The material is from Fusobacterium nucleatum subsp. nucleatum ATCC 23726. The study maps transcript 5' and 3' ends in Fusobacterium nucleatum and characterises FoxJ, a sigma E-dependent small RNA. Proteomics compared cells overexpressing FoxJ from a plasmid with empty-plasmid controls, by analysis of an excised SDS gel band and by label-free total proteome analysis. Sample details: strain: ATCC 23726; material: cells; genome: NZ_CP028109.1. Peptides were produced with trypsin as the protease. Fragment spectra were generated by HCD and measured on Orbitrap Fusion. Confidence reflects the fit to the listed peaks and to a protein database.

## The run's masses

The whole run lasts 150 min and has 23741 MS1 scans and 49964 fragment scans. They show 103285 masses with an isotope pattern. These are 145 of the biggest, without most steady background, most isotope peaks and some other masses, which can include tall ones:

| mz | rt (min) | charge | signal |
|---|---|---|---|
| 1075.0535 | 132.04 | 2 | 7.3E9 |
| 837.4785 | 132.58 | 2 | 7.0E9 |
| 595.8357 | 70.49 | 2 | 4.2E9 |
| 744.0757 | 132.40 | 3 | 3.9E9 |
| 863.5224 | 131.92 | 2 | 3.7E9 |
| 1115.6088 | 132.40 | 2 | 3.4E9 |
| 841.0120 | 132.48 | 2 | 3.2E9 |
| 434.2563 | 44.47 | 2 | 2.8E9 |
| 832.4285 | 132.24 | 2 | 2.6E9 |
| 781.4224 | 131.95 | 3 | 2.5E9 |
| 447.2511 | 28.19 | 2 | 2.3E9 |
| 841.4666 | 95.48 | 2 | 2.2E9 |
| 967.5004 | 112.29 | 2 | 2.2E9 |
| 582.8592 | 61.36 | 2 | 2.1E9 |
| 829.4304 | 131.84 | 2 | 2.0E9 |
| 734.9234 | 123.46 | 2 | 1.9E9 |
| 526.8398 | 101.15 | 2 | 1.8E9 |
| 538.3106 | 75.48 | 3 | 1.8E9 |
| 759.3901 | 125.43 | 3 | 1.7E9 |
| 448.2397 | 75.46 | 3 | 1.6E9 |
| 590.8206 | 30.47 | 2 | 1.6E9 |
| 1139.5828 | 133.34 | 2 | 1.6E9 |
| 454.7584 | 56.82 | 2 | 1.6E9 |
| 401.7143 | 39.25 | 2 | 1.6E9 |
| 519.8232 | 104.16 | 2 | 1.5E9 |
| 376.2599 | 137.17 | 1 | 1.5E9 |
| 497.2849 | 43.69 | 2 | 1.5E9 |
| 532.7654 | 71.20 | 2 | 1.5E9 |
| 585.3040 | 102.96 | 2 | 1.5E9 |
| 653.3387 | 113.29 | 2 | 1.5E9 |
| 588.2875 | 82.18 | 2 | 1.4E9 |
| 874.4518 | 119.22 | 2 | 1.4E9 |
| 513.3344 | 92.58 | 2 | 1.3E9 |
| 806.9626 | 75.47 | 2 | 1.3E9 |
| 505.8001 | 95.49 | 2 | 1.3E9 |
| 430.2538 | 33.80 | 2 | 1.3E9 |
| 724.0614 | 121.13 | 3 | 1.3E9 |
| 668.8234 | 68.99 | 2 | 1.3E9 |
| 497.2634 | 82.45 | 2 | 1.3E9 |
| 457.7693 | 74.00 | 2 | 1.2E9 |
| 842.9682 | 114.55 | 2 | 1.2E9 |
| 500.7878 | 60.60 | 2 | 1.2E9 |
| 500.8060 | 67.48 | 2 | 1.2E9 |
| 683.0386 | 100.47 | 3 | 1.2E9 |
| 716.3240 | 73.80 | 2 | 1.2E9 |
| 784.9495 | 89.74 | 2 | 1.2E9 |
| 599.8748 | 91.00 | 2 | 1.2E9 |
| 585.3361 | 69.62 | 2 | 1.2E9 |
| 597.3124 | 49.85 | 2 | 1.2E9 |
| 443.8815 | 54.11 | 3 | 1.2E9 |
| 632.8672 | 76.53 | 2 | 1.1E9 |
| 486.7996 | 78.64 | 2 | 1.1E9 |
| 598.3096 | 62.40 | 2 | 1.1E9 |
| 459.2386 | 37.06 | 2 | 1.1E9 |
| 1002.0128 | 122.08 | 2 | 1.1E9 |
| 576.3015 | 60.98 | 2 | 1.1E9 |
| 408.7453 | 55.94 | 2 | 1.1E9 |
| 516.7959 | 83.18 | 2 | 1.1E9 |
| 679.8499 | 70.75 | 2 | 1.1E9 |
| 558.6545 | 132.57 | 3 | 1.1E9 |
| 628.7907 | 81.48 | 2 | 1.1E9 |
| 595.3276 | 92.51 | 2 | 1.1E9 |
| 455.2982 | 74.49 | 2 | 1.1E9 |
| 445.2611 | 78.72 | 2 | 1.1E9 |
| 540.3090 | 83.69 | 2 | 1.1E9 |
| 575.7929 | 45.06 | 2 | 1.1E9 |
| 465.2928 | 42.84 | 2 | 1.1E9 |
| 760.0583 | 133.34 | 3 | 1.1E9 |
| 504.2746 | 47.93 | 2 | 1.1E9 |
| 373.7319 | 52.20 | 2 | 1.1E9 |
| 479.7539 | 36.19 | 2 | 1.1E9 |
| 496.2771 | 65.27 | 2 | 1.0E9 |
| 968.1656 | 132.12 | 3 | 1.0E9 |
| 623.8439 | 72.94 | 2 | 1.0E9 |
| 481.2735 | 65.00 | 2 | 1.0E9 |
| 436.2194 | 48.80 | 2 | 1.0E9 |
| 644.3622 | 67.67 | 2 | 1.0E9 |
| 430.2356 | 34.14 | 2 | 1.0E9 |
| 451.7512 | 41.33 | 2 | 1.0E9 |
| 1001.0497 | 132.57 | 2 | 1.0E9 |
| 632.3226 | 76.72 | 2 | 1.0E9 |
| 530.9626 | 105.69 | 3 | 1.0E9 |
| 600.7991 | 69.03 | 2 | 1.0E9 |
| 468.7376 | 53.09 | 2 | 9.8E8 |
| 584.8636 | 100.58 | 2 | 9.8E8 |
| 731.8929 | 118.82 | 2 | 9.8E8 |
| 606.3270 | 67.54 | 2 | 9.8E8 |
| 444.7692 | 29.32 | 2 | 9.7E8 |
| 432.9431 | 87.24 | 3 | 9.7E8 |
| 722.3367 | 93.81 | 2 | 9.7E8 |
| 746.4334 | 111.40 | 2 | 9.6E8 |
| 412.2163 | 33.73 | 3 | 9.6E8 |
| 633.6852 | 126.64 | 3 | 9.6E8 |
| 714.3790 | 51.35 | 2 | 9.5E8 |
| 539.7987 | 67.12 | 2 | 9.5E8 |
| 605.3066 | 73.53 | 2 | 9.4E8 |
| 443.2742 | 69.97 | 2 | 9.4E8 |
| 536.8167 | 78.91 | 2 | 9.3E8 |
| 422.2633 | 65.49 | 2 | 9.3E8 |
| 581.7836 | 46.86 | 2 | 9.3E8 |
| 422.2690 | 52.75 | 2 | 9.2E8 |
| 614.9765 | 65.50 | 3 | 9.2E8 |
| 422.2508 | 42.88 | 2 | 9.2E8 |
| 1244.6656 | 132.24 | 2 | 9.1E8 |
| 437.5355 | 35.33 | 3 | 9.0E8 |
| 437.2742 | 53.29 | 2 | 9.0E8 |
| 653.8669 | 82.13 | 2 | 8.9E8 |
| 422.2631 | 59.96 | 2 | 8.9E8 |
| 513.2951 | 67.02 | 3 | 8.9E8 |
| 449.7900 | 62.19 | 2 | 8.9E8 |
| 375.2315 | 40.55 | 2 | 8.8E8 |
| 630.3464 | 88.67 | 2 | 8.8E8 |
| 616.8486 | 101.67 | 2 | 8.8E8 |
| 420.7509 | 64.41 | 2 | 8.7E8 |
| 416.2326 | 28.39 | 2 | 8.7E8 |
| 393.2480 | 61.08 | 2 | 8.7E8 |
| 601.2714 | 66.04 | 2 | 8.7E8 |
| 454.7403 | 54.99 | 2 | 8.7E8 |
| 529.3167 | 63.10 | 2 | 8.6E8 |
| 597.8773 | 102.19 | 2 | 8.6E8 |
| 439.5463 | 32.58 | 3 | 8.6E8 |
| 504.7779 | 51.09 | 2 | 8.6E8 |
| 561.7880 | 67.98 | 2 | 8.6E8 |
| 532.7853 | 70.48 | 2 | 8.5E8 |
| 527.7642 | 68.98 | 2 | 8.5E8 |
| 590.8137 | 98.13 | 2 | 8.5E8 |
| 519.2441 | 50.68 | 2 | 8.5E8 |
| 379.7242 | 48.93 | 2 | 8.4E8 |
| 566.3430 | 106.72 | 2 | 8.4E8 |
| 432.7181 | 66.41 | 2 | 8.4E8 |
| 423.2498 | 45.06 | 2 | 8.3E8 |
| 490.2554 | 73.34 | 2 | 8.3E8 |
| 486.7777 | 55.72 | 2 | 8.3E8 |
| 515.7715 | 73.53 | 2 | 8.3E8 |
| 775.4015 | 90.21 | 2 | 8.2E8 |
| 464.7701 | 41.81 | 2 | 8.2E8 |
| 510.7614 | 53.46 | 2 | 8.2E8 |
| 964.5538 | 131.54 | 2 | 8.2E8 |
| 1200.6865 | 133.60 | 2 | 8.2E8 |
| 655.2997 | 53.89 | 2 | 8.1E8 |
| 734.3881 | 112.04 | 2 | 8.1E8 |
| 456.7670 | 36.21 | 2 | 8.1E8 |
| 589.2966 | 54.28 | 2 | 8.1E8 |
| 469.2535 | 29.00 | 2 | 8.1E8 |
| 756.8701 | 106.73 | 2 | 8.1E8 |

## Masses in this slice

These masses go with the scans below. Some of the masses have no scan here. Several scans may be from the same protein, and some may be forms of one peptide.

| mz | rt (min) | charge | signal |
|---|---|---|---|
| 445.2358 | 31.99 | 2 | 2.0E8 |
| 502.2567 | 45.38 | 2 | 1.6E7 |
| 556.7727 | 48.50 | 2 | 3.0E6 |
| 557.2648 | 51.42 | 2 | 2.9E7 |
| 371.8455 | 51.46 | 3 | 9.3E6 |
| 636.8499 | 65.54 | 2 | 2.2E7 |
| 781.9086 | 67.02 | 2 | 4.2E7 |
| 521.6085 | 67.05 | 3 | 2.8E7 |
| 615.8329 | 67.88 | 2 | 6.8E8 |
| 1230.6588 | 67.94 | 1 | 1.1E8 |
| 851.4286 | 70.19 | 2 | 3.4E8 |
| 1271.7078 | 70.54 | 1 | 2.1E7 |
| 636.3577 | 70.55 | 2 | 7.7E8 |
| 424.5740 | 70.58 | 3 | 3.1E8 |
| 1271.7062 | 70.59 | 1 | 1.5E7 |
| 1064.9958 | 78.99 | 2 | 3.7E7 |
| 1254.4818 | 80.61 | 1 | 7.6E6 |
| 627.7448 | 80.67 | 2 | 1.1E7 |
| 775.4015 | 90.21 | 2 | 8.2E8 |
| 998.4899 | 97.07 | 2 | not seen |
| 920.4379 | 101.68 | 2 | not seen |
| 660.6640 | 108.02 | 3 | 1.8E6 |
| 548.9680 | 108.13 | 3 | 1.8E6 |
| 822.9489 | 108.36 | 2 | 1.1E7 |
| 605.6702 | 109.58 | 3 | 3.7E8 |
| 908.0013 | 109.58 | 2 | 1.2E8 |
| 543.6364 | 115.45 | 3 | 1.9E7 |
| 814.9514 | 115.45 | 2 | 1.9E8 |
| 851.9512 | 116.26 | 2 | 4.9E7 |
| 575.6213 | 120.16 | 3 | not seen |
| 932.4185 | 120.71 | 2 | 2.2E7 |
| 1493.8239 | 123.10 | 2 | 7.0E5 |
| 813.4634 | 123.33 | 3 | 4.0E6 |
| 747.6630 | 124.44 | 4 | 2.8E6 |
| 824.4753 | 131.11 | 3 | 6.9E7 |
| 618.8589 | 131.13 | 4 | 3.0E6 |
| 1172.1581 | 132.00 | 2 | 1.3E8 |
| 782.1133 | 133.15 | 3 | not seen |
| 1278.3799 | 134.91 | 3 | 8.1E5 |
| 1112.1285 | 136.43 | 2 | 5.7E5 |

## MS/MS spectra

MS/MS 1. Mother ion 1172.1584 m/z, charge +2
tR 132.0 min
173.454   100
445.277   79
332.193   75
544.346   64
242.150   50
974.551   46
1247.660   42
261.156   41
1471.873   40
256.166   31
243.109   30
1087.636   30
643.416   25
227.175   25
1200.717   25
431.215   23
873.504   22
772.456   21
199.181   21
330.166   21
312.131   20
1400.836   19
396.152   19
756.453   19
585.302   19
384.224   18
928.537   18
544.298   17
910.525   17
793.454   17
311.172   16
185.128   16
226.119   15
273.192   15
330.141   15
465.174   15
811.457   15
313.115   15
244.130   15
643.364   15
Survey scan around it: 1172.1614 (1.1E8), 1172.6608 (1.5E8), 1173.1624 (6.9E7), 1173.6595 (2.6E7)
Peptide call: AAIQNSTSVASLLLTTEVVIANK, almost certain, 99%
Source protein: Chaperonin GroEL (groEL, Q8R5X7)
Marked peaks:
mz,ion
261.16,y2
332.19,y3
445.28,y4
544.35,y5
643.42,y6
772.46,y7
873.50,y8
974.55,y9
1087.64,y10
1200.72,y11
1400.84,y13
1471.87,y14
256.17,b3
384.22,b4
585.30,b6
244.13,y2-NH3
185.13,int AI
199.18,int LL-CO
227.18,int LL
242.15,int IQ
243.11,int QN
312.13,int QNS-H2O
330.14,int QNS
330.17,int TEV
431.22,int TTEV

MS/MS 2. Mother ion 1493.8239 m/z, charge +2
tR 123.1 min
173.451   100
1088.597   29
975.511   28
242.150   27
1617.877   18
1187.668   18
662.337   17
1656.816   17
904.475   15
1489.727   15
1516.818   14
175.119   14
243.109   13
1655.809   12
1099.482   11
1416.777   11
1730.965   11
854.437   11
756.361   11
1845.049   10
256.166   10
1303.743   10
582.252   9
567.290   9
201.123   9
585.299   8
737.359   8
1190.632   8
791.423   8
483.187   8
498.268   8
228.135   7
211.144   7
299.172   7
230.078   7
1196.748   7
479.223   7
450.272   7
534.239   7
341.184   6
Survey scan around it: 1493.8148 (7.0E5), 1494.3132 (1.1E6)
Compared with scan 1, this peptide measures about 643.33 Da heavier. Shared peaks include that scan's b3 and b6. Shifted by that mass: that scan's y2 to 904.48 (y7 here), y3 to 975.51 (y8 here), y4 to 1088.60 (y9 here), y5 to 1187.67 (y10 here), y8 to 1516.82 (y13 here).
Peptide call: AAIQNSTSVASLLLTTEVVIANKKEEEK, highly likely, 90%
Source protein: Chaperonin GroEL (groEL, Q8R5X7)
Marked peaks:
mz,ion
534.24,y4
662.34,y5
904.48,y7
975.51,y8
1088.60,y9
1187.67,y10
1516.82,y13
1617.88,y14
1730.97,y15
256.17,b3
498.27,b5
585.30,b6
567.29,b6-H2O
756.36,b8-NH3
854.44,b9-H2O
299.17,int IAN

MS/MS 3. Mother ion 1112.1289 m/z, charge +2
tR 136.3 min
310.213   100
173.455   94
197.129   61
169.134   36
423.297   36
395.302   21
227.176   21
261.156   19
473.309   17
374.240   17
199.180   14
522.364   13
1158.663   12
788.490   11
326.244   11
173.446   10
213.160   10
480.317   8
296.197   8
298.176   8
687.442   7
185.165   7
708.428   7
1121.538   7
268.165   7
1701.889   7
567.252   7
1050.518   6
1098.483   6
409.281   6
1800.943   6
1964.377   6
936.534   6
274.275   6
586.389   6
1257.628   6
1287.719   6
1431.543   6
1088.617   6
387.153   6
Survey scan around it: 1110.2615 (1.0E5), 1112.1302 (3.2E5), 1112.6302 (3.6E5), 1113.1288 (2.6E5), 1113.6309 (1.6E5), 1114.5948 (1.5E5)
Peptide call: PVLIVADDIEGEALTTLVINK, almost certain, 99%
Source protein: Chaperonin GroEL (groEL, Q8R5X7)
Marked peaks:
mz,ion
261.16,y2
374.24,y3
473.31,y4
586.39,y5
687.44,y6
788.49,y7
1158.66,y11
1287.72,y12
1701.89,y16
1800.94,y17
197.13,b2
310.21,b3
423.30,b4
522.36,b5
708.43,b7
936.53,b9
169.13,a2
395.30,a4
185.17,int VL-CO
199.18,int LI-CO
213.16,int VL
227.18,int LI
326.24,int VLI
387.15,int EGEA

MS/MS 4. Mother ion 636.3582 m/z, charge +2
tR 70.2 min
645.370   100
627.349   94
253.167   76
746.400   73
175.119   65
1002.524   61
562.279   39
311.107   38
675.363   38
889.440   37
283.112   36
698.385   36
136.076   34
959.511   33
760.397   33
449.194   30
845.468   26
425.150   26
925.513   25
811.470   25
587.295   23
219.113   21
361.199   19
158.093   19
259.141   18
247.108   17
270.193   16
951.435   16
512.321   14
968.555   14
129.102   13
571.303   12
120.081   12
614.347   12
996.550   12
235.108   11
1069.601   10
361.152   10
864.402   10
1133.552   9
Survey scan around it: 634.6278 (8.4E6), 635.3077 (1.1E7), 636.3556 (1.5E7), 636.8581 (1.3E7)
Peptide call: LRIEDALNATR, almost certain, 99%
Source protein: Chaperonin GroEL (groEL, Q8R5X7)
Marked peaks:
mz,ion
175.12,y1
645.37,y6
760.40,y7
889.44,y8
1002.52,y9
270.19,b2
512.32,b4
627.35,b5
698.39,b6
811.47,b7
925.51,b8
996.55,b9
158.09,y1-NH3
259.14,y2-NH3
571.30,y10-NH3++
253.17,b2-NH3
968.56,a9

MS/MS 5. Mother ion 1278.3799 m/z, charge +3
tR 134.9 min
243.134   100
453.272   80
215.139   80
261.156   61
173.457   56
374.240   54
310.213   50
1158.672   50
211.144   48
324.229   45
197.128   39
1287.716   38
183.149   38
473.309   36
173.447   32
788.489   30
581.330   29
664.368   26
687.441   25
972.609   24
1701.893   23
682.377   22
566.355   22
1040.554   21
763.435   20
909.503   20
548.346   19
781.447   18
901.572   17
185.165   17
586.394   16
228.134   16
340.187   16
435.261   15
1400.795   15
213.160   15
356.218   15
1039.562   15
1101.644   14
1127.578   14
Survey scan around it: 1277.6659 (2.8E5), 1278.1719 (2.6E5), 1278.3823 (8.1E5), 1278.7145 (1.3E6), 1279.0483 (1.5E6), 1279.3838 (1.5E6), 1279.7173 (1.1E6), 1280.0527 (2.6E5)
Compared with scan 3, this peptide measures about 1609.87 Da heavier. Recurring here: scan 3's y3, y4, y5, y6, y7, y11, y12 and y16.
Peptide call: ELLPLLEQTVQMSKPVLIVADDIEGEALTTLVINK, almost certain, 99%
Source protein: Chaperonin GroEL (groEL, Q8R5X7)
Marked peaks:
mz,ion
261.16,y2
374.24,y3
473.31,y4
586.39,y5
687.44,y6
788.49,y7
901.57,y8
972.61,y9
1101.64,y10
1158.67,y11
1287.72,y12
1400.80,y13
1701.89,y16
243.13,b2
356.22,b3
453.27,b4
566.36,b5
435.26,b4-H2O
548.35,b5-H2O
215.14,a2
183.15,int LP-CO
185.17,int VL-CO
197.13,int PV
211.14,int LP
213.16,int VL
228.13,int VQ
310.21,int PVL
324.23,int LLP
581.33,int PLLEQ
682.38,int PLLEQT

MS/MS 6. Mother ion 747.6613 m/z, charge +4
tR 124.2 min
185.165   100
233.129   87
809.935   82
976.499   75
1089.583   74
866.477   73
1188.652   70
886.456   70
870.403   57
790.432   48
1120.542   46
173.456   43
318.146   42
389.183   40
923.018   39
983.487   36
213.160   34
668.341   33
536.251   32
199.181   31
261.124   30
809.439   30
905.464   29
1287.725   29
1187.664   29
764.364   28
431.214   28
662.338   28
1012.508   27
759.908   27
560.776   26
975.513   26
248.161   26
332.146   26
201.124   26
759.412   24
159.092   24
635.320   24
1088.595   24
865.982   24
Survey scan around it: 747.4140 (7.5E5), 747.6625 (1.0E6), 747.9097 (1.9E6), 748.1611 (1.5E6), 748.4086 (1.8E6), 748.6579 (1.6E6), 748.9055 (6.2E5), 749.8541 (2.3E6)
Relative to scan 2, the neutral mass is about 0.98 Da heavier. The peaks in common include that scan's y5. Moved by the same mass: scan 2's y7 to 905.46, y8 to 976.50, y9 to 1089.58, y10 to 1188.65.
Peptide call: AAIQNSTSVASLLLTTEVVIAN(deam)KKEEEK, highly likely, 90%
Source protein: Chaperonin GroEL (groEL, Q8R5X7)
Marked peaks:
mz,ion
662.34,y5
790.43,y6
905.46,y7
976.50,y8
1089.58,y9
1188.65,y10
1287.73,y11
759.41,y13++
809.94,y14++
866.48,y15++
923.02,y16++
668.34,b7-H2O
1012.51,b11-H2O
332.15,int TTE
431.21,int TTEV
759.91,y13++ iso1

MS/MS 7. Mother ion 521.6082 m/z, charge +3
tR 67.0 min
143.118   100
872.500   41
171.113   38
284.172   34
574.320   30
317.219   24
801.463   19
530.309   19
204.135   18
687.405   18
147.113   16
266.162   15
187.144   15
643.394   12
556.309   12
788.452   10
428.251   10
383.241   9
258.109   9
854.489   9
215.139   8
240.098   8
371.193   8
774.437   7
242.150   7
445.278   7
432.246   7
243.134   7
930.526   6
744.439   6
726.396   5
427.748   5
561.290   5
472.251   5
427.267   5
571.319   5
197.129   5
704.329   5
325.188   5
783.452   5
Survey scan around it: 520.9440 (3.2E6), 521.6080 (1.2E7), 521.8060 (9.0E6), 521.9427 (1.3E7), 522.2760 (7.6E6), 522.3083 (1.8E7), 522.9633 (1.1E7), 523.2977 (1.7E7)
Peptide call: GM(ox)KLEEATIEQLGK, almost certain, 99%
Source protein: Chaperonin GroEL (groEL, Q8R5X7)
Marked peaks:
mz,ion
147.11,y1
204.14,y2
317.22,y3
445.28,y4
574.32,y5
687.41,y6
788.45,y7
704.33,b6
427.27,y4-H2O
428.25,y4-NH3
556.31,y5-H2O
371.19,int IEQ
Likely also present: GIAGTIFVHK (2+), giving b2 171.11, b3 242.15, y2 284.17, y3 383.24, y4 530.31, y5 643.39, y6 744.44, y7 801.46, y8 872.50

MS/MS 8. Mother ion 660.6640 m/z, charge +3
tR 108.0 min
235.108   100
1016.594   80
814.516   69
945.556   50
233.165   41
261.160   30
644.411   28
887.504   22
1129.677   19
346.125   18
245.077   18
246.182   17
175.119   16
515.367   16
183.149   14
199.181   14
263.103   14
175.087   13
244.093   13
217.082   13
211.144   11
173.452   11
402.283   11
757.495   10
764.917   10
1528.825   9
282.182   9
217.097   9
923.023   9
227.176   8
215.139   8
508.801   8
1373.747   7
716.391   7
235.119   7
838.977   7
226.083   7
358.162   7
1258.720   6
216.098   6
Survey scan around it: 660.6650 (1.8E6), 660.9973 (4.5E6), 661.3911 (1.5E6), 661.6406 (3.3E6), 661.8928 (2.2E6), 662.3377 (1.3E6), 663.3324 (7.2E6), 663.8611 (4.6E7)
Peptide call: DFNETDEIAMGIEIVKR, almost certain, 99%
Source protein: Chaperonin GroEL (groEL, Q8R5X7)
Marked peaks:
mz,ion
175.12,y1
402.28,y3
515.37,y4
644.41,y5
757.50,y6
814.52,y7
945.56,y8
1016.59,y9
508.80,y9++
1129.68,y10
1258.72,y11
1373.75,y12
263.10,b2
235.11,a2
216.10,int NE-CO
217.08,int TD
226.08,int NE-H2O
244.09,int NE
245.08,int DE
346.13,int ETD
358.16,int DEI

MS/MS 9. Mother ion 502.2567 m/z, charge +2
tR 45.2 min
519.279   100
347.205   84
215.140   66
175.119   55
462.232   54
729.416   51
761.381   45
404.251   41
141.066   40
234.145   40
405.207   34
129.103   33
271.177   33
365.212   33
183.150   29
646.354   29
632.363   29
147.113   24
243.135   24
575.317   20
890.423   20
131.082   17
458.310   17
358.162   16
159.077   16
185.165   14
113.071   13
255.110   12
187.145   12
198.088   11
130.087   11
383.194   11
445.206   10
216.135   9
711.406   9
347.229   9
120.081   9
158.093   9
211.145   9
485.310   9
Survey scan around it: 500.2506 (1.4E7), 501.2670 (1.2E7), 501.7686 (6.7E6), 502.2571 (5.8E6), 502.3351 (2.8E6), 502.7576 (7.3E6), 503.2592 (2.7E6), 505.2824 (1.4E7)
Peptide call: IEDALN(deam)ATR, almost certain, 99%
Source protein: Chaperonin GroEL (groEL, Q8R5X7)
Marked peaks:
mz,ion
175.12,y1
347.21,y3
462.23,y4
575.32,y5
646.35,y6
761.38,y7
890.42,y8
243.14,b2
358.16,b3
158.09,y1-NH3
445.21,y4-NH3
215.14,a2

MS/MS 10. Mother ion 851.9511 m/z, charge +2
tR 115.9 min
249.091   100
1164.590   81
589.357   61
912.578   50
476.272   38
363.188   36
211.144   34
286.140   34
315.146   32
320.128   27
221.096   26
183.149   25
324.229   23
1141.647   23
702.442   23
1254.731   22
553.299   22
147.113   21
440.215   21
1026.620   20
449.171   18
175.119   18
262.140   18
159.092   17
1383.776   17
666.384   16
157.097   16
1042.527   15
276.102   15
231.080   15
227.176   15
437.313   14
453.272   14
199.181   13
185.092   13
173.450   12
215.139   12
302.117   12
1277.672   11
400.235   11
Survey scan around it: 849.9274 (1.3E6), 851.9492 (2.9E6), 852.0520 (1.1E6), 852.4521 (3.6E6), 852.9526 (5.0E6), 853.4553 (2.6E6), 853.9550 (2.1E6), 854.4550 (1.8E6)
Peptide call: M(ox)TAELDNPLILLTDK, almost certain, 99%
Source protein: Chaperonin GroEL (groEL, Q8R5X7)
Marked peaks:
mz,ion
147.11,y1
262.14,y2
363.19,y3
476.27,y4
589.36,y5
702.44,y6
912.58,y8
1026.62,y9
1141.65,y10
1254.73,y11
1383.78,y12
249.09,b2
320.13,b3
449.17,b4
185.09,b2-CH4SO
231.08,b2-H2O
302.12,b3-H2O
221.10,a2
183.15,int PL-CO
199.18,int LI-CO
211.14,int PL
215.14,int LT
227.18,int LI
324.23,int PLI
437.31,int PLIL
440.22,int LDNP

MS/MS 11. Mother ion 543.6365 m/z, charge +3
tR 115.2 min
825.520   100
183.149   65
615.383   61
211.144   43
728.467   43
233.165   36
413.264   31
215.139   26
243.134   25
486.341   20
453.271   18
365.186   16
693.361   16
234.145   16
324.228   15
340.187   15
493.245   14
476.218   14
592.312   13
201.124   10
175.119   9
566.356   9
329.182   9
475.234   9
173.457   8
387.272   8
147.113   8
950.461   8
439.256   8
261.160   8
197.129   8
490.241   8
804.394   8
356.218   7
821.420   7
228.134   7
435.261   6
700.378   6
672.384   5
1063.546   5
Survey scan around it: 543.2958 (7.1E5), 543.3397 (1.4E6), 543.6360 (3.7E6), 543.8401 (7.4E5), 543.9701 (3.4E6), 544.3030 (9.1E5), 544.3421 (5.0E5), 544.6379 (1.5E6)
Against scan 5, this peptide measures about 2204.23 Da lighter. Recurring here: scan 5's b2, b3, b4 and b5.
Peptide call: ELLPLLEQTVQMSK, almost certain, 99%
Source protein: Chaperonin GroEL (groEL, Q8R5X7)
Marked peaks:
mz,ion
147.11,y1
234.15,y2
365.19,y3
493.25,y4
592.31,y5
693.36,y6
821.42,y7
950.46,y8
1063.55,y9
243.13,b2
356.22,b3
453.27,b4
566.36,b5
475.23,y4-H2O
476.22,y4-NH3
804.39,y7-NH3
435.26,b4-H2O
215.14,a2
324.23,int LLP
329.18,int QTV

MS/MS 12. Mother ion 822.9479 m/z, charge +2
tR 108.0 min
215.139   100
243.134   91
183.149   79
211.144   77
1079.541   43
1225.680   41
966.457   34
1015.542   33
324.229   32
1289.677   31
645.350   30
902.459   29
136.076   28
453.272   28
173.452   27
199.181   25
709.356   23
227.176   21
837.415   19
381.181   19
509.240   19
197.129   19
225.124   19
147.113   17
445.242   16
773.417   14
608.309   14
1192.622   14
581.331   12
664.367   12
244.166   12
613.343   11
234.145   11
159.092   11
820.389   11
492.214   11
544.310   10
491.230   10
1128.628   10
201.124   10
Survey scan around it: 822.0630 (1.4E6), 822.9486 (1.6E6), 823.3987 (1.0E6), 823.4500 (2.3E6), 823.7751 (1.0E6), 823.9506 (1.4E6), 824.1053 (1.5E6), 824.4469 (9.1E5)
Relative to scan 11, this peptide measures about 15.99 Da heavier. Shared peaks include scan 11's b2, b4, y1 and y2. Shifted by that mass: that scan's y3 to 381.18, y4 to 509.24, y5 to 608.31, y6 to 709.36, y7 to 837.42.
Peptide call: ELLPLLEQTVQM(ox)SK, almost certain, 99%
Source protein: Chaperonin GroEL (groEL, Q8R5X7)
Marked peaks:
mz,ion
147.11,y1
234.15,y2
381.18,y3
509.24,y4
608.31,y5
709.36,y6
837.42,y7
966.46,y8
1079.54,y9
1192.62,y10
1289.68,y11
243.13,b2
453.27,b4
445.24,y4-CH4SO
491.23,y4-H2O
492.21,y4-NH3
544.31,y5-CH4SO
773.42,y7-CH4SO
820.39,y7-NH3
902.46,y8-CH4SO
1015.54,y9-CH4SO
1128.63,y10-CH4SO
1225.68,y11-CH4SO
225.12,b2-H2O
215.14,a2
183.15,int LP-CO
199.18,int LL-CO
201.12,int TV
211.14,int LP
227.18,int LL
324.23,int LLP
581.33,int PLLEQ

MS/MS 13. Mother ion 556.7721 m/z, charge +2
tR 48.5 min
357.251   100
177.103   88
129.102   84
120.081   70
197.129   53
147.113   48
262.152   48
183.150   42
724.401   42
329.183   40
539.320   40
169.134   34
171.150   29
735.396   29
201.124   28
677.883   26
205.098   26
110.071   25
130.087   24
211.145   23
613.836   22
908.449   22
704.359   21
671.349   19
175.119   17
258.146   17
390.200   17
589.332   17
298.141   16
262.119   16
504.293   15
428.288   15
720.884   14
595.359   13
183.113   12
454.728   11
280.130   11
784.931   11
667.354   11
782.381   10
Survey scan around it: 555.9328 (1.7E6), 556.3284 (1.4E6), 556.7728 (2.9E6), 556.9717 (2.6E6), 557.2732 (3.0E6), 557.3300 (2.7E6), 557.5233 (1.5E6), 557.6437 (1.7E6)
Peptide call: GFGFDAKNEK, almost certain, 99%
Source protein: Chaperonin GroEL (groEL, Q8R5X7)
Marked peaks:
mz,ion
147.11,y1
390.20,y3
589.33,y5
704.36,y6
908.45,y8
454.73,y8++
205.10,b2
262.12,b3
129.10,y1-H2O
130.09,y1-NH3
258.15,y2-H2O
177.10,a2
120.08,immonium F

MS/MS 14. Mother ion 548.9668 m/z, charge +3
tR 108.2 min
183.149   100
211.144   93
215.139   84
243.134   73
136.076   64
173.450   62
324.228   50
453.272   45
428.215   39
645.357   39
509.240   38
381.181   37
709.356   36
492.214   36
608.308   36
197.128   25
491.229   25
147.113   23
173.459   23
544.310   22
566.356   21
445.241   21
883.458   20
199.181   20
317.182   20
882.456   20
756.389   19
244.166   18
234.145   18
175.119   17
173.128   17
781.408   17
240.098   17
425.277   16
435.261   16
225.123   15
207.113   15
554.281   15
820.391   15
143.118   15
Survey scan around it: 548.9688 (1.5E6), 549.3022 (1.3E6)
The same neutral mass as scan 12, at another charge and at about the same time. Shared peaks include scan 12's b2, b4, y1, y2, y3, y4, y5 and y6.
Peptide call: ELLPLLEQTVQM(ox)SK, almost certain, 99%
Source protein: Chaperonin GroEL (groEL, Q8R5X7)
Marked peaks:
mz,ion
147.11,y1
234.15,y2
381.18,y3
509.24,y4
608.31,y5
709.36,y6
243.13,b2
453.27,b4
566.36,b5
317.18,y3-CH4SO
445.24,y4-CH4SO
491.23,y4-H2O
492.21,y4-NH3
544.31,y5-CH4SO
645.36,y6-CH4SO
820.39,y7-NH3
225.12,b2-H2O
435.26,b4-H2O
215.14,a2
425.28,a4
324.23,int LLP

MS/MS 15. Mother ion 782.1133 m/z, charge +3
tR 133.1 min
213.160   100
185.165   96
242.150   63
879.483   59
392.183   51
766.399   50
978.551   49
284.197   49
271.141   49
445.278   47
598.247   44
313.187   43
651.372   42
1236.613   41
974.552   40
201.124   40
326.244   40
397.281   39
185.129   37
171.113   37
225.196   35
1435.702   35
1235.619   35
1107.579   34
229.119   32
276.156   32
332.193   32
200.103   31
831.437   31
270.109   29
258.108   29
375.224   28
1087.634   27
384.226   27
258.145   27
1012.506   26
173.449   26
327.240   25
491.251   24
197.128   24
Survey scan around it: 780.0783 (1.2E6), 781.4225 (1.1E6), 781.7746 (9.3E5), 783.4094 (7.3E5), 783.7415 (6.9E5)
Peptide call: AAIQNSTSVASLLLTTEVVIANK isolated at M+1, about even, 60%
Source protein: Chaperonin GroEL (groEL, Q8R5X7), if the peptide is right
Marked peaks:
mz,ion
332.19,y3
445.28,y4
974.55,y9
1087.63,y10
384.23,b4
1012.51,b11-H2O

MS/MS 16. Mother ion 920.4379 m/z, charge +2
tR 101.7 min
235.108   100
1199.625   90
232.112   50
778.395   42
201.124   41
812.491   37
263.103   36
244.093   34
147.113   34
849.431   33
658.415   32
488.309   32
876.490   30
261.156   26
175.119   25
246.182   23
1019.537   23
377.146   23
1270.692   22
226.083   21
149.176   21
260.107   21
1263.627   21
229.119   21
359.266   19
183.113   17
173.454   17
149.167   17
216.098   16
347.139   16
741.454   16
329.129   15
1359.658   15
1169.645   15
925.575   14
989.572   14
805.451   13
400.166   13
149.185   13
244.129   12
Compared with scan 8, this peptide measures about 140.11 Da lighter. Shared peaks include scan 8's b2. Moved by the same mass: that scan's y8 to 805.45 (y7 here), y9 to 876.49 (y8 here), y10 to 989.57 (y9 here).
Peptide call: DFNETDEIAM(ox)GIEIVK, almost certain, 99%
Source protein: Chaperonin GroEL (groEL, Q8R5X7)
Marked peaks:
mz,ion
147.11,y1
246.18,y2
359.27,y3
488.31,y4
658.42,y6
805.45,y7
876.49,y8
989.57,y9
263.10,b2
377.15,b3
741.45,y7-CH4SO
812.49,y8-CH4SO
925.58,y9-CH4SO
1169.65,y11-CH4SO
1270.69,y12-CH4SO
235.11,a2
Likely also present: C(cam)VSAC(cam)PM(ox)GLAPLMFDR (2+), giving y1 175.12, b2 260.11, b3 347.14, y6 778.40, y7 849.43, y9 1019.54, y11 1263.63

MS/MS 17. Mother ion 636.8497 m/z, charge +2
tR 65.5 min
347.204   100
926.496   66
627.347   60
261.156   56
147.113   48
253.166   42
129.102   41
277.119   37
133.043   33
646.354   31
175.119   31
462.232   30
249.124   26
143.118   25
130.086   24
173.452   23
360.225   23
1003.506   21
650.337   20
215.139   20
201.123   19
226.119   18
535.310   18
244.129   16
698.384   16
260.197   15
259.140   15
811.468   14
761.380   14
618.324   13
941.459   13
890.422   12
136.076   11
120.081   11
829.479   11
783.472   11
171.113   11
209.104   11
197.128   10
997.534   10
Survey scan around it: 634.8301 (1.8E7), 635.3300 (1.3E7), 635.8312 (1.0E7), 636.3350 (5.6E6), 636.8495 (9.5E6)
Relative to scan 4, the neutral mass is about 0.98 Da heavier. Recurring here: that scan's b5, b6, b7 and y1. Moved by the same mass: that scan's b8 to 926.50, b9 to 997.53, y6 to 646.35, y7 to 761.38, y8 to 890.42.
Peptide call: LRIEDALN(deam)ATR, almost certain, 99%
Source protein: Chaperonin GroEL (groEL, Q8R5X7)
Marked peaks:
mz,ion
175.12,y1
347.20,y3
462.23,y4
646.35,y6
761.38,y7
890.42,y8
1003.51,y9
627.35,b5
698.38,b6
811.47,b7
926.50,b8
997.53,b9
259.14,y2-NH3
253.17,b2-NH3
783.47,a7

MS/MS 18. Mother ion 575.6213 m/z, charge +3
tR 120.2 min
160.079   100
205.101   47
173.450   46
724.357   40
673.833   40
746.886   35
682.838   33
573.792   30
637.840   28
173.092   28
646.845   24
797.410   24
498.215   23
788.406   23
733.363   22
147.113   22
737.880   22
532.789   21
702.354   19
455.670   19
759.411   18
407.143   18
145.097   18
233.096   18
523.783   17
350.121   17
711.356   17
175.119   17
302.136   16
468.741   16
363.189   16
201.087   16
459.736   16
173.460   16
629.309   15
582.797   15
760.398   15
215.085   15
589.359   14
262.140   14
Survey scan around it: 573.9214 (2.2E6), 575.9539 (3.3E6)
Against scan 10, this peptide measures about 21.95 Da heavier. Recurring here: that scan's y1, y2, y3 and y5.
Peptide call: MTAELDNPLILLTDK + a calcium ion in place of two protons (+37.947 Da) (site open), highly likely, 90%
Source protein: Chaperonin GroEL (groEL, Q8R5X7)
Marked peaks:
mz,ion
147.11,y1
262.14,y2
363.19,y3
589.36,y5
646.85,y11++
746.89,y13++
797.41,y14++
233.10,b2
173.09,y3-H2O++
637.84,y11-H2O++
737.88,y13-H2O++
788.41,y14-H2O++
215.09,b2-H2O
205.10,a2
302.14,int TAE

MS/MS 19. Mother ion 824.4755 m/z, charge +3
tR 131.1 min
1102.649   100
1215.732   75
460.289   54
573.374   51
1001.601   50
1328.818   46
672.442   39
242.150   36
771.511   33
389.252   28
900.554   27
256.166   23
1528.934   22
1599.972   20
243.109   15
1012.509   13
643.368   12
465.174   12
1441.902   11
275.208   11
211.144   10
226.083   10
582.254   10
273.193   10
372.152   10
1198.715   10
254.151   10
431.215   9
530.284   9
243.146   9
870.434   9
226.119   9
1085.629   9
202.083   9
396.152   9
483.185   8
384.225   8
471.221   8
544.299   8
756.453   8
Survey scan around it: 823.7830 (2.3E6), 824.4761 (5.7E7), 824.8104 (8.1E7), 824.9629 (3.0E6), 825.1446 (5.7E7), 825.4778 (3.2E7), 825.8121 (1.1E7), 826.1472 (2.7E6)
Relative to scan 1, this peptide measures about 128.10 Da heavier. Shared peaks include that scan's b3 and b4. Shifted by that mass: that scan's y2 to 389.25 (y3 here), y3 to 460.29 (y4 here), y4 to 573.37 (y5 here), y5 to 672.44 (y6 here), y6 to 771.51 (y7 here).
Peptide call: AAIQNSTSVASLLLTTEVVIANKK, almost certain, 99%
Source protein: Chaperonin GroEL (groEL, Q8R5X7)
Marked peaks:
mz,ion
275.21,y2
389.25,y3
460.29,y4
573.37,y5
672.44,y6
771.51,y7
900.55,y8
1001.60,y9
1102.65,y10
1215.73,y11
1328.82,y12
1441.90,y13
1528.93,y14
1599.97,y15
256.17,b3
384.23,b4
1085.63,y10-NH3
1198.72,y11-NH3
756.45,y14-NH3++
1012.51,b11-H2O
202.08,int NS
242.15,int IQ
243.11,int QN
243.15,int NK
431.22,int TTEV

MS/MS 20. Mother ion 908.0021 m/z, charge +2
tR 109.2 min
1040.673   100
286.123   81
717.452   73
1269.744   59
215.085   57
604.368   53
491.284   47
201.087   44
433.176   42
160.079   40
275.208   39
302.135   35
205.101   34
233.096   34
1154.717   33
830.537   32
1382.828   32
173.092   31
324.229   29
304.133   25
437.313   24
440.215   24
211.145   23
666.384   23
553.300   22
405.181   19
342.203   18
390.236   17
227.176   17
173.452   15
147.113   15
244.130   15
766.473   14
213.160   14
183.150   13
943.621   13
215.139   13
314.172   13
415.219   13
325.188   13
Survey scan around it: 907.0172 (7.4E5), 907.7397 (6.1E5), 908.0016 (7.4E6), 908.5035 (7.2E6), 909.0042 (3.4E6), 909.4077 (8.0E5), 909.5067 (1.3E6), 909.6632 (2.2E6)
Peptide call: MTAELDNPLILLTDKK, almost certain, 99%
Source protein: Chaperonin GroEL (groEL, Q8R5X7)
Marked peaks:
mz,ion
147.11,y1
275.21,y2
390.24,y3
491.28,y4
604.37,y5
717.45,y6
830.54,y7
943.62,y8
1040.67,y9
1154.72,y10
1269.74,y11
1382.83,y12
233.10,b2
304.13,b3
433.18,b4
215.09,b2-H2O
286.12,b3-H2O
205.10,a2
405.18,a4
173.09,int TA
183.15,int PL-CO
201.09,int AE
211.15,int PL
215.14,int LT
227.18,int LI
244.13,int DK
302.14,int TAE
314.17,int AEL
324.23,int PLI
325.19,int NPL
415.22,int TAEL
437.31,int PLIL
440.22,int LDNP

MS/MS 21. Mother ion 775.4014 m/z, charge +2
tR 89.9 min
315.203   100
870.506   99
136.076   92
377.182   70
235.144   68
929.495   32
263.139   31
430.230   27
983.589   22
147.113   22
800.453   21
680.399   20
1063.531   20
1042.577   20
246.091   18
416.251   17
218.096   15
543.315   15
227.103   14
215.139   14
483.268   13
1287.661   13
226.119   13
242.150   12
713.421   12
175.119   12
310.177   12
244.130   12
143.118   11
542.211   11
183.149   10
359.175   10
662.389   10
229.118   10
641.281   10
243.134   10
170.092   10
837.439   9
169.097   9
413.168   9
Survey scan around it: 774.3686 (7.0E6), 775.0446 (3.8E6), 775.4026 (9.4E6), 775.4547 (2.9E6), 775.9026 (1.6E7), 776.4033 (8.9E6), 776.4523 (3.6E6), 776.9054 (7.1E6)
Peptide call: YVNMIESGIIDPAK, almost certain, 99%
Source protein: Chaperonin GroEL (groEL, Q8R5X7)
Marked peaks:
mz,ion
147.11,y1
315.20,y3
430.23,y4
543.32,y5
713.42,y7
800.45,y8
929.50,y9
1042.58,y10
1287.66,y12
263.14,b2
377.18,b3
359.18,b3-H2O
235.14,a2
169.10,int PA
215.14,int IE-CO
218.10,int NM-CO
229.12,int ID
243.13,int IE
246.09,int NM
136.08,immonium Y

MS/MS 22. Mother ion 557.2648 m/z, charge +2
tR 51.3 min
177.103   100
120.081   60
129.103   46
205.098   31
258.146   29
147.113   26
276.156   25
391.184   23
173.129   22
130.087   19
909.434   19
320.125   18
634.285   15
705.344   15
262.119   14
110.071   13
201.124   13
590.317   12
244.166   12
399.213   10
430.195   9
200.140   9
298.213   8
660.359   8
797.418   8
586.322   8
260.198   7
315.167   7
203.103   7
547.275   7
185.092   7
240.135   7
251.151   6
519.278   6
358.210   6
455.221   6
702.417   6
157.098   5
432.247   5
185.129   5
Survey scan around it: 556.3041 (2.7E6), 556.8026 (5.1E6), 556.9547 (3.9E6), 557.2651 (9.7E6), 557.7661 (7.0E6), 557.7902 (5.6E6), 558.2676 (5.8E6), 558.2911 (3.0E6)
Relative to scan 13, the neutral mass is about 0.99 Da heavier. Shared peaks include scan 13's b2, b3 and y1. Shifted by that mass, divided by the ion's charge: scan 13's y3 to 391.18, y5 to 590.32, y6 to 705.34, y8 to 909.43, y8++ to 455.22.
Peptide call: GFGFDAKN(deam)EK, almost certain, 99%
Source protein: Chaperonin GroEL (groEL, Q8R5X7)
Marked peaks:
mz,ion
147.11,y1
276.16,y2
391.18,y3
519.28,y4
590.32,y5
705.34,y6
909.43,y8
455.22,y8++
205.10,b2
262.12,b3
129.10,y1-H2O
130.09,y1-NH3
258.15,y2-H2O
177.10,a2
200.14,int AK
315.17,int DAK
320.13,int GFD
430.20,int DAKN(deam)
120.08,immonium F

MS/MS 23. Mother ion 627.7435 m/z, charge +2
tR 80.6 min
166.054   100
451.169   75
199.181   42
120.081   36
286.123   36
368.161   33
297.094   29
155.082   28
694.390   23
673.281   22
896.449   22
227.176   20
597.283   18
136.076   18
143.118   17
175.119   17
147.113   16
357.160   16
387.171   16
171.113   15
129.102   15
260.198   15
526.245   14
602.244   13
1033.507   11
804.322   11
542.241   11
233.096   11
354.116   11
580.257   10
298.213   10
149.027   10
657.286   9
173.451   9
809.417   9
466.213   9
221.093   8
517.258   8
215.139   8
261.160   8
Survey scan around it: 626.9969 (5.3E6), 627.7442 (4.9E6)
Peptide call: APMGAGGMMPGMM(ox), almost certain, 98%
Source protein: Chaperonin GroEL (groEL, Q8R5X7)
Marked peaks:
mz,ion
166.05,y1
297.09,y2
354.12,y3
451.17,y4
357.16,b4
542.24,b7
673.28,b8
804.32,b9
233.10,y2-CH4SO
387.17,y4-CH4SO
286.12,int PMG

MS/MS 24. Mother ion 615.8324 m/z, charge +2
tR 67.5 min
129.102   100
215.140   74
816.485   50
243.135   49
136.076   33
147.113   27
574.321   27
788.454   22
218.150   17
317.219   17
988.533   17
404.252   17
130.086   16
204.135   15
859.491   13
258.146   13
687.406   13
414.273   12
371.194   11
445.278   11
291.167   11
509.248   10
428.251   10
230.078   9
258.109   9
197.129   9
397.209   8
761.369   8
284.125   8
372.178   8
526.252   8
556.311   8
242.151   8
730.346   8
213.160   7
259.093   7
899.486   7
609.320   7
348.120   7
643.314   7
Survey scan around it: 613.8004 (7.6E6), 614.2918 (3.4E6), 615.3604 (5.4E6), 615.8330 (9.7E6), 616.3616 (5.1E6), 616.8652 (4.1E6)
Against scan 7, this peptide measures about 332.15 Da lighter. Shared peaks include scan 7's y1, y2, y3, y4, y5, y6 and y7. Shifted by that mass: that scan's b6 to 372.18 (b3 here).
Peptide call: LEEATIEQLGK, almost certain, 99%
Source protein: Chaperonin GroEL (groEL, Q8R5X7)
Marked peaks:
mz,ion
147.11,y1
204.14,y2
317.22,y3
445.28,y4
574.32,y5
687.41,y6
788.45,y7
859.49,y8
988.53,y9
243.14,b2
372.18,b3
129.10,y1-H2O
130.09,y1-NH3
428.25,y4-NH3
556.31,y5-H2O
526.25,b5-H2O
215.14,a2
242.15,int QL
258.11,int EQ
259.09,int EE
371.19,int IEQ

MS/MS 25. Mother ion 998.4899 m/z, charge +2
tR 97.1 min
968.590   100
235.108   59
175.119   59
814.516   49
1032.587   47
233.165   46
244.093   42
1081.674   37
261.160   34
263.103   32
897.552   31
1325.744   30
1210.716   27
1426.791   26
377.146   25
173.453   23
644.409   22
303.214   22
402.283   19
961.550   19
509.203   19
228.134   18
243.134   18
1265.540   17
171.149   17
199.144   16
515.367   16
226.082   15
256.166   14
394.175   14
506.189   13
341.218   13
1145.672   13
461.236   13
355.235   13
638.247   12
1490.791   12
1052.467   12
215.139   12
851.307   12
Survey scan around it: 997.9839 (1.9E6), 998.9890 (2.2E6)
Against scan 8, the neutral mass is about 16.00 Da heavier. Recurring here: that scan's b2, y1, y3, y4, y5 and y7. Shifted by that mass: scan 8's y8 to 961.55, y9 to 1032.59, y10 to 1145.67.
Peptide call: DFNETDEIAM(ox)GIEIVKR, almost certain, 99%
Source protein: Chaperonin GroEL (groEL, Q8R5X7)
Marked peaks:
mz,ion
175.12,y1
303.21,y2
402.28,y3
515.37,y4
644.41,y5
814.52,y7
961.55,y8
1032.59,y9
1145.67,y10
1490.79,y13
263.10,b2
377.15,b3
506.19,b4
851.31,b7
897.55,y8-CH4SO
968.59,y9-CH4SO
1081.67,y10-CH4SO
1210.72,y11-CH4SO
1325.74,y12-CH4SO
1426.79,y13-CH4SO
235.11,a2
215.14,int EI-CO
226.08,int NE-H2O
243.13,int EI
244.09,int NE

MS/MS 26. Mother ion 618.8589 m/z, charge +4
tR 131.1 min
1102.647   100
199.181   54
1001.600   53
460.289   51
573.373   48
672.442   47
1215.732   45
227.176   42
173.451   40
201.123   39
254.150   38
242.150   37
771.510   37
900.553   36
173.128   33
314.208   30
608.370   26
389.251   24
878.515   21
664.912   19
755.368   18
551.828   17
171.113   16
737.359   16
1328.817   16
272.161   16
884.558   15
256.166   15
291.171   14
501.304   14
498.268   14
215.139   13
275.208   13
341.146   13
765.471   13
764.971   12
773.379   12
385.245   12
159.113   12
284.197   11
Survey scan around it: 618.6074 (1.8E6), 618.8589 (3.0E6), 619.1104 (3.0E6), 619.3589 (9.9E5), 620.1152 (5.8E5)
Peptide call: AAIQNSTSVASLLLTTEVVIANKK isolated at M+1, almost certain, 99%
Source protein: Chaperonin GroEL (groEL, Q8R5X7)
Marked peaks:
mz,ion
275.21,y2
389.25,y3
460.29,y4
573.37,y5
672.44,y6
771.51,y7
900.55,y8
1001.60,y9
501.30,y9++
1102.65,y10
551.83,y10++
1215.73,y11
608.37,y11++
1328.82,y12
664.91,y12++
764.97,y14++
256.17,b3
498.27,b5
773.38,b8
755.37,b8-H2O
171.11,int VA
173.13,int SL-CO
199.18,int LL-CO
201.12,int SL
215.14,int LT
227.18,int LL
242.15,int IQ
254.15,int ASL-H2O
272.16,int ASL
284.20,int VIA
314.21,int SLL
385.25,int ASLL
765.47,y14++ iso1

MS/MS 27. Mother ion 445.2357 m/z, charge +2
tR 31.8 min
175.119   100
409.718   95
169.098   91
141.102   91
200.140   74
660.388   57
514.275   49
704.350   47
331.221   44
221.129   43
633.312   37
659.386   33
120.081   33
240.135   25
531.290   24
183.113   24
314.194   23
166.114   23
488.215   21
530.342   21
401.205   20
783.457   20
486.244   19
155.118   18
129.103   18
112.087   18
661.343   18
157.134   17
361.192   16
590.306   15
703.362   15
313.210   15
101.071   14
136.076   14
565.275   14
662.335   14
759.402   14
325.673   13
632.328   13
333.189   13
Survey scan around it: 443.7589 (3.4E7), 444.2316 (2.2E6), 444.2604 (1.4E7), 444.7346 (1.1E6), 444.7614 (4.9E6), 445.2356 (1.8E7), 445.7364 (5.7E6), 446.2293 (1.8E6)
Peptide call: APAFGDRR, almost certain, 99%
Source protein: Chaperonin GroEL (groEL, Q8R5X7)
Marked peaks:
mz,ion
175.12,y1
331.22,y2
325.67,y5++
361.19,y6++
409.72,y7++
169.10,b2
240.14,b3
313.21,y2-H2O
314.19,y2-NH3
486.24,y4-NH3
632.33,y5-H2O
633.31,y5-NH3
703.36,y6-H2O
704.35,y6-NH3
401.21,y7-NH3++
141.10,a2
488.22,int PAFGD
112.09,immonium R-NH3
120.08,immonium F

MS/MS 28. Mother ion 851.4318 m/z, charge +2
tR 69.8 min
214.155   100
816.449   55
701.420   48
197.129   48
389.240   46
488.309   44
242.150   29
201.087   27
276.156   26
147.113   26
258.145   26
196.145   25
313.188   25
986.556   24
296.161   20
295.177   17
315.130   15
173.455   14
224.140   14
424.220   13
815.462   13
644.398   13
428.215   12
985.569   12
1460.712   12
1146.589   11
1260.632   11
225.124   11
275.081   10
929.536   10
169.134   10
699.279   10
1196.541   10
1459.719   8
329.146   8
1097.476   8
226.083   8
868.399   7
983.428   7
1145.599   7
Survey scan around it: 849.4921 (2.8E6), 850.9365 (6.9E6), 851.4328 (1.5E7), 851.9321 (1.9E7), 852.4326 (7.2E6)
Peptide call: QIAENC(cam)GLN(deam)GGVVLEK, almost certain, 99%
Source protein: Chaperonin GroEL (groEL, Q8R5X7)
Marked peaks:
mz,ion
147.11,y1
276.16,y2
389.24,y3
488.31,y4
644.40,y6
701.42,y7
816.45,y8
929.54,y9
986.56,y10
1146.59,y11
1260.63,y12
1460.71,y14
242.15,b2
313.19,b3
258.15,y2-H2O
224.14,b2-H2O
225.12,b2-NH3
295.18,b3-H2O
296.16,b3-NH3
424.22,b4-H2O
699.28,b6-NH3
868.40,b8-H2O
983.43,b9-H2O
1097.48,b11-H2O
1196.54,b12-H2O
214.16,a2
201.09,int AE
275.08,int NC(cam)
315.13,int AEN
329.15,int N(deam)GGV
428.22,int IAEN

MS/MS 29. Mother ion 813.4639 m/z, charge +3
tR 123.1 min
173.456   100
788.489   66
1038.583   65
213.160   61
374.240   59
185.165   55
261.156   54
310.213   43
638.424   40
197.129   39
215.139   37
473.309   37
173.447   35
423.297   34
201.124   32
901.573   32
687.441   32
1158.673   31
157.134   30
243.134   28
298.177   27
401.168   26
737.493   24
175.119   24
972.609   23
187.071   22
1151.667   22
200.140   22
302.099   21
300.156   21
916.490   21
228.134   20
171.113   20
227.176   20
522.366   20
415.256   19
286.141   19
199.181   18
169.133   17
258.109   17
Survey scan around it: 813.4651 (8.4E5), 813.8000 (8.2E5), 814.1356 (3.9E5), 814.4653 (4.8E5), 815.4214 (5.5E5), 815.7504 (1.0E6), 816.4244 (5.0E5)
Relative to scan 3, the neutral mass is about 215.13 Da heavier. The peaks in common include scan 3's y2, y3, y4, y6, y7 and y11. Moved by the same mass: scan 3's b4 to 638.42 (b6 here), b5 to 737.49 (b7 here), b9 to 1151.67 (b11 here).
Peptide call: SKPVLIVADDIEGEALTTLVINK, almost certain, 99%
Source protein: Chaperonin GroEL (groEL, Q8R5X7)
Marked peaks:
mz,ion
261.16,y2
374.24,y3
473.31,y4
687.44,y6
788.49,y7
901.57,y8
972.61,y9
1158.67,y11
638.42,b6
737.49,b7
1038.58,b10
1151.67,b11
258.11,int GEA
286.14,int VAD
300.16,int IEG
302.10,int ADD
310.21,int PVL
401.17,int VADD
415.26,int TTLV
423.30,int PVLI
522.37,int PVLIV

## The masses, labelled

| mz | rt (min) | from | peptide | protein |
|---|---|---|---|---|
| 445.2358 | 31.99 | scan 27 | APAFGDRR | groEL |
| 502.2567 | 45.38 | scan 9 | IEDALN(deam)ATR | groEL |
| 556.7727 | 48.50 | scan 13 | GFGFDAKNEK | groEL |
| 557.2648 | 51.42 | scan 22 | GFGFDAKN(deam)EK | groEL |
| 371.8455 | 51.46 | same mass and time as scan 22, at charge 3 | GFGFDAKN(deam)EK | groEL |
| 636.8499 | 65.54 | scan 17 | LRIEDALN(deam)ATR | groEL |
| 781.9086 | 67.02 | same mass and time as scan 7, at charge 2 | GM(ox)KLEEATIEQLGK | groEL |
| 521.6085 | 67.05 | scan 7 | GM(ox)KLEEATIEQLGK | groEL |
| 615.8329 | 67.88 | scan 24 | LEEATIEQLGK | groEL |
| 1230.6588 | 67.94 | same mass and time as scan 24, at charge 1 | LEEATIEQLGK | groEL |
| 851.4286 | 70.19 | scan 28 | QIAENC(cam)GLN(deam)GGVVLEK | groEL |
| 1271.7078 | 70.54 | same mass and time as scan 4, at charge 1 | LRIEDALNATR | groEL |
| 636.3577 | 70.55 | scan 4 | LRIEDALNATR | groEL |
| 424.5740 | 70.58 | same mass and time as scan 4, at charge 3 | LRIEDALNATR | groEL |
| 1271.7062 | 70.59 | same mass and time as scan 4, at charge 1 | LRIEDALNATR | groEL |
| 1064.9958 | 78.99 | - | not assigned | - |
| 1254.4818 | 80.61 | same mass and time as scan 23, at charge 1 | APMGAGGMMPGMM(ox) | groEL |
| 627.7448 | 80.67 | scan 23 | APMGAGGMMPGMM(ox) | groEL |
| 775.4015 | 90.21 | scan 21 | YVNMIESGIIDPAK | groEL |
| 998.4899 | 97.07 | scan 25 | DFNETDEIAM(ox)GIEIVKR | groEL |
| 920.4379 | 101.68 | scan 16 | DFNETDEIAM(ox)GIEIVK | groEL |
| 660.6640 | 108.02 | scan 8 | DFNETDEIAMGIEIVKR | groEL |
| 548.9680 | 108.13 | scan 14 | ELLPLLEQTVQM(ox)SK | groEL |
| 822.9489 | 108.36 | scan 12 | ELLPLLEQTVQM(ox)SK | groEL |
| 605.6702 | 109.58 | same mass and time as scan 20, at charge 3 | MTAELDNPLILLTDKK | groEL |
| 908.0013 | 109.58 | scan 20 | MTAELDNPLILLTDKK | groEL |
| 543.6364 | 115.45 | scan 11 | ELLPLLEQTVQMSK | groEL |
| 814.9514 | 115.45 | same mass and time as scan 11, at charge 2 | ELLPLLEQTVQMSK | groEL |
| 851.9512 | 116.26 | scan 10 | M(ox)TAELDNPLILLTDK | groEL |
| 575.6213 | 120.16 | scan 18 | MTAELDNPLILLTDK and a calcium ion in place of two protons (+37.947 Da), position not fixed by the fragments | groEL |
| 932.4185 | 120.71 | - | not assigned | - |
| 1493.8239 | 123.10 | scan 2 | AAIQNSTSVASLLLTTEVVIANKKEEEK | groEL |
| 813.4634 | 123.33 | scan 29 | SKPVLIVADDIEGEALTTLVINK | groEL |
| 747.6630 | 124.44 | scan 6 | AAIQNSTSVASLLLTTEVVIAN(deam)KKEEEK | groEL |
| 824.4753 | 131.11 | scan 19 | AAIQNSTSVASLLLTTEVVIANKK | groEL |
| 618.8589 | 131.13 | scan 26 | AAIQNSTSVASLLLTTEVVIANKK isolated at M+1 | groEL |
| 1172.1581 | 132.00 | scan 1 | AAIQNSTSVASLLLTTEVVIANK | groEL |
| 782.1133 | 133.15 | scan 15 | AAIQNSTSVASLLLTTEVVIANK isolated at M+1 (uncertain) | groEL, if the peptide is right |
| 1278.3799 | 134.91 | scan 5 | ELLPLLEQTVQMSKPVLIVADDIEGEALTTLVINK | groEL |
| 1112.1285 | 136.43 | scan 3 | PVLIVADDIEGEALTTLVINK | groEL |

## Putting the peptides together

- Scans 1, 2, 3, 4, 5, 6, 7, 8, 9, 10, 11, 12, 13, 14, 16, 17, 18, 19, 20, 21, 22, 23, 24, 25, 26, 27, 28 and 29: 20 peptides of Chaperonin GroEL (groEL, Q8R5X7). These scans cover residues 209-224, 230-264, 276-283, 304-317, 392-402, 426-442, 450-465, 472-495 and 499-539 of its 539 residues. Scan 15 may belong here too.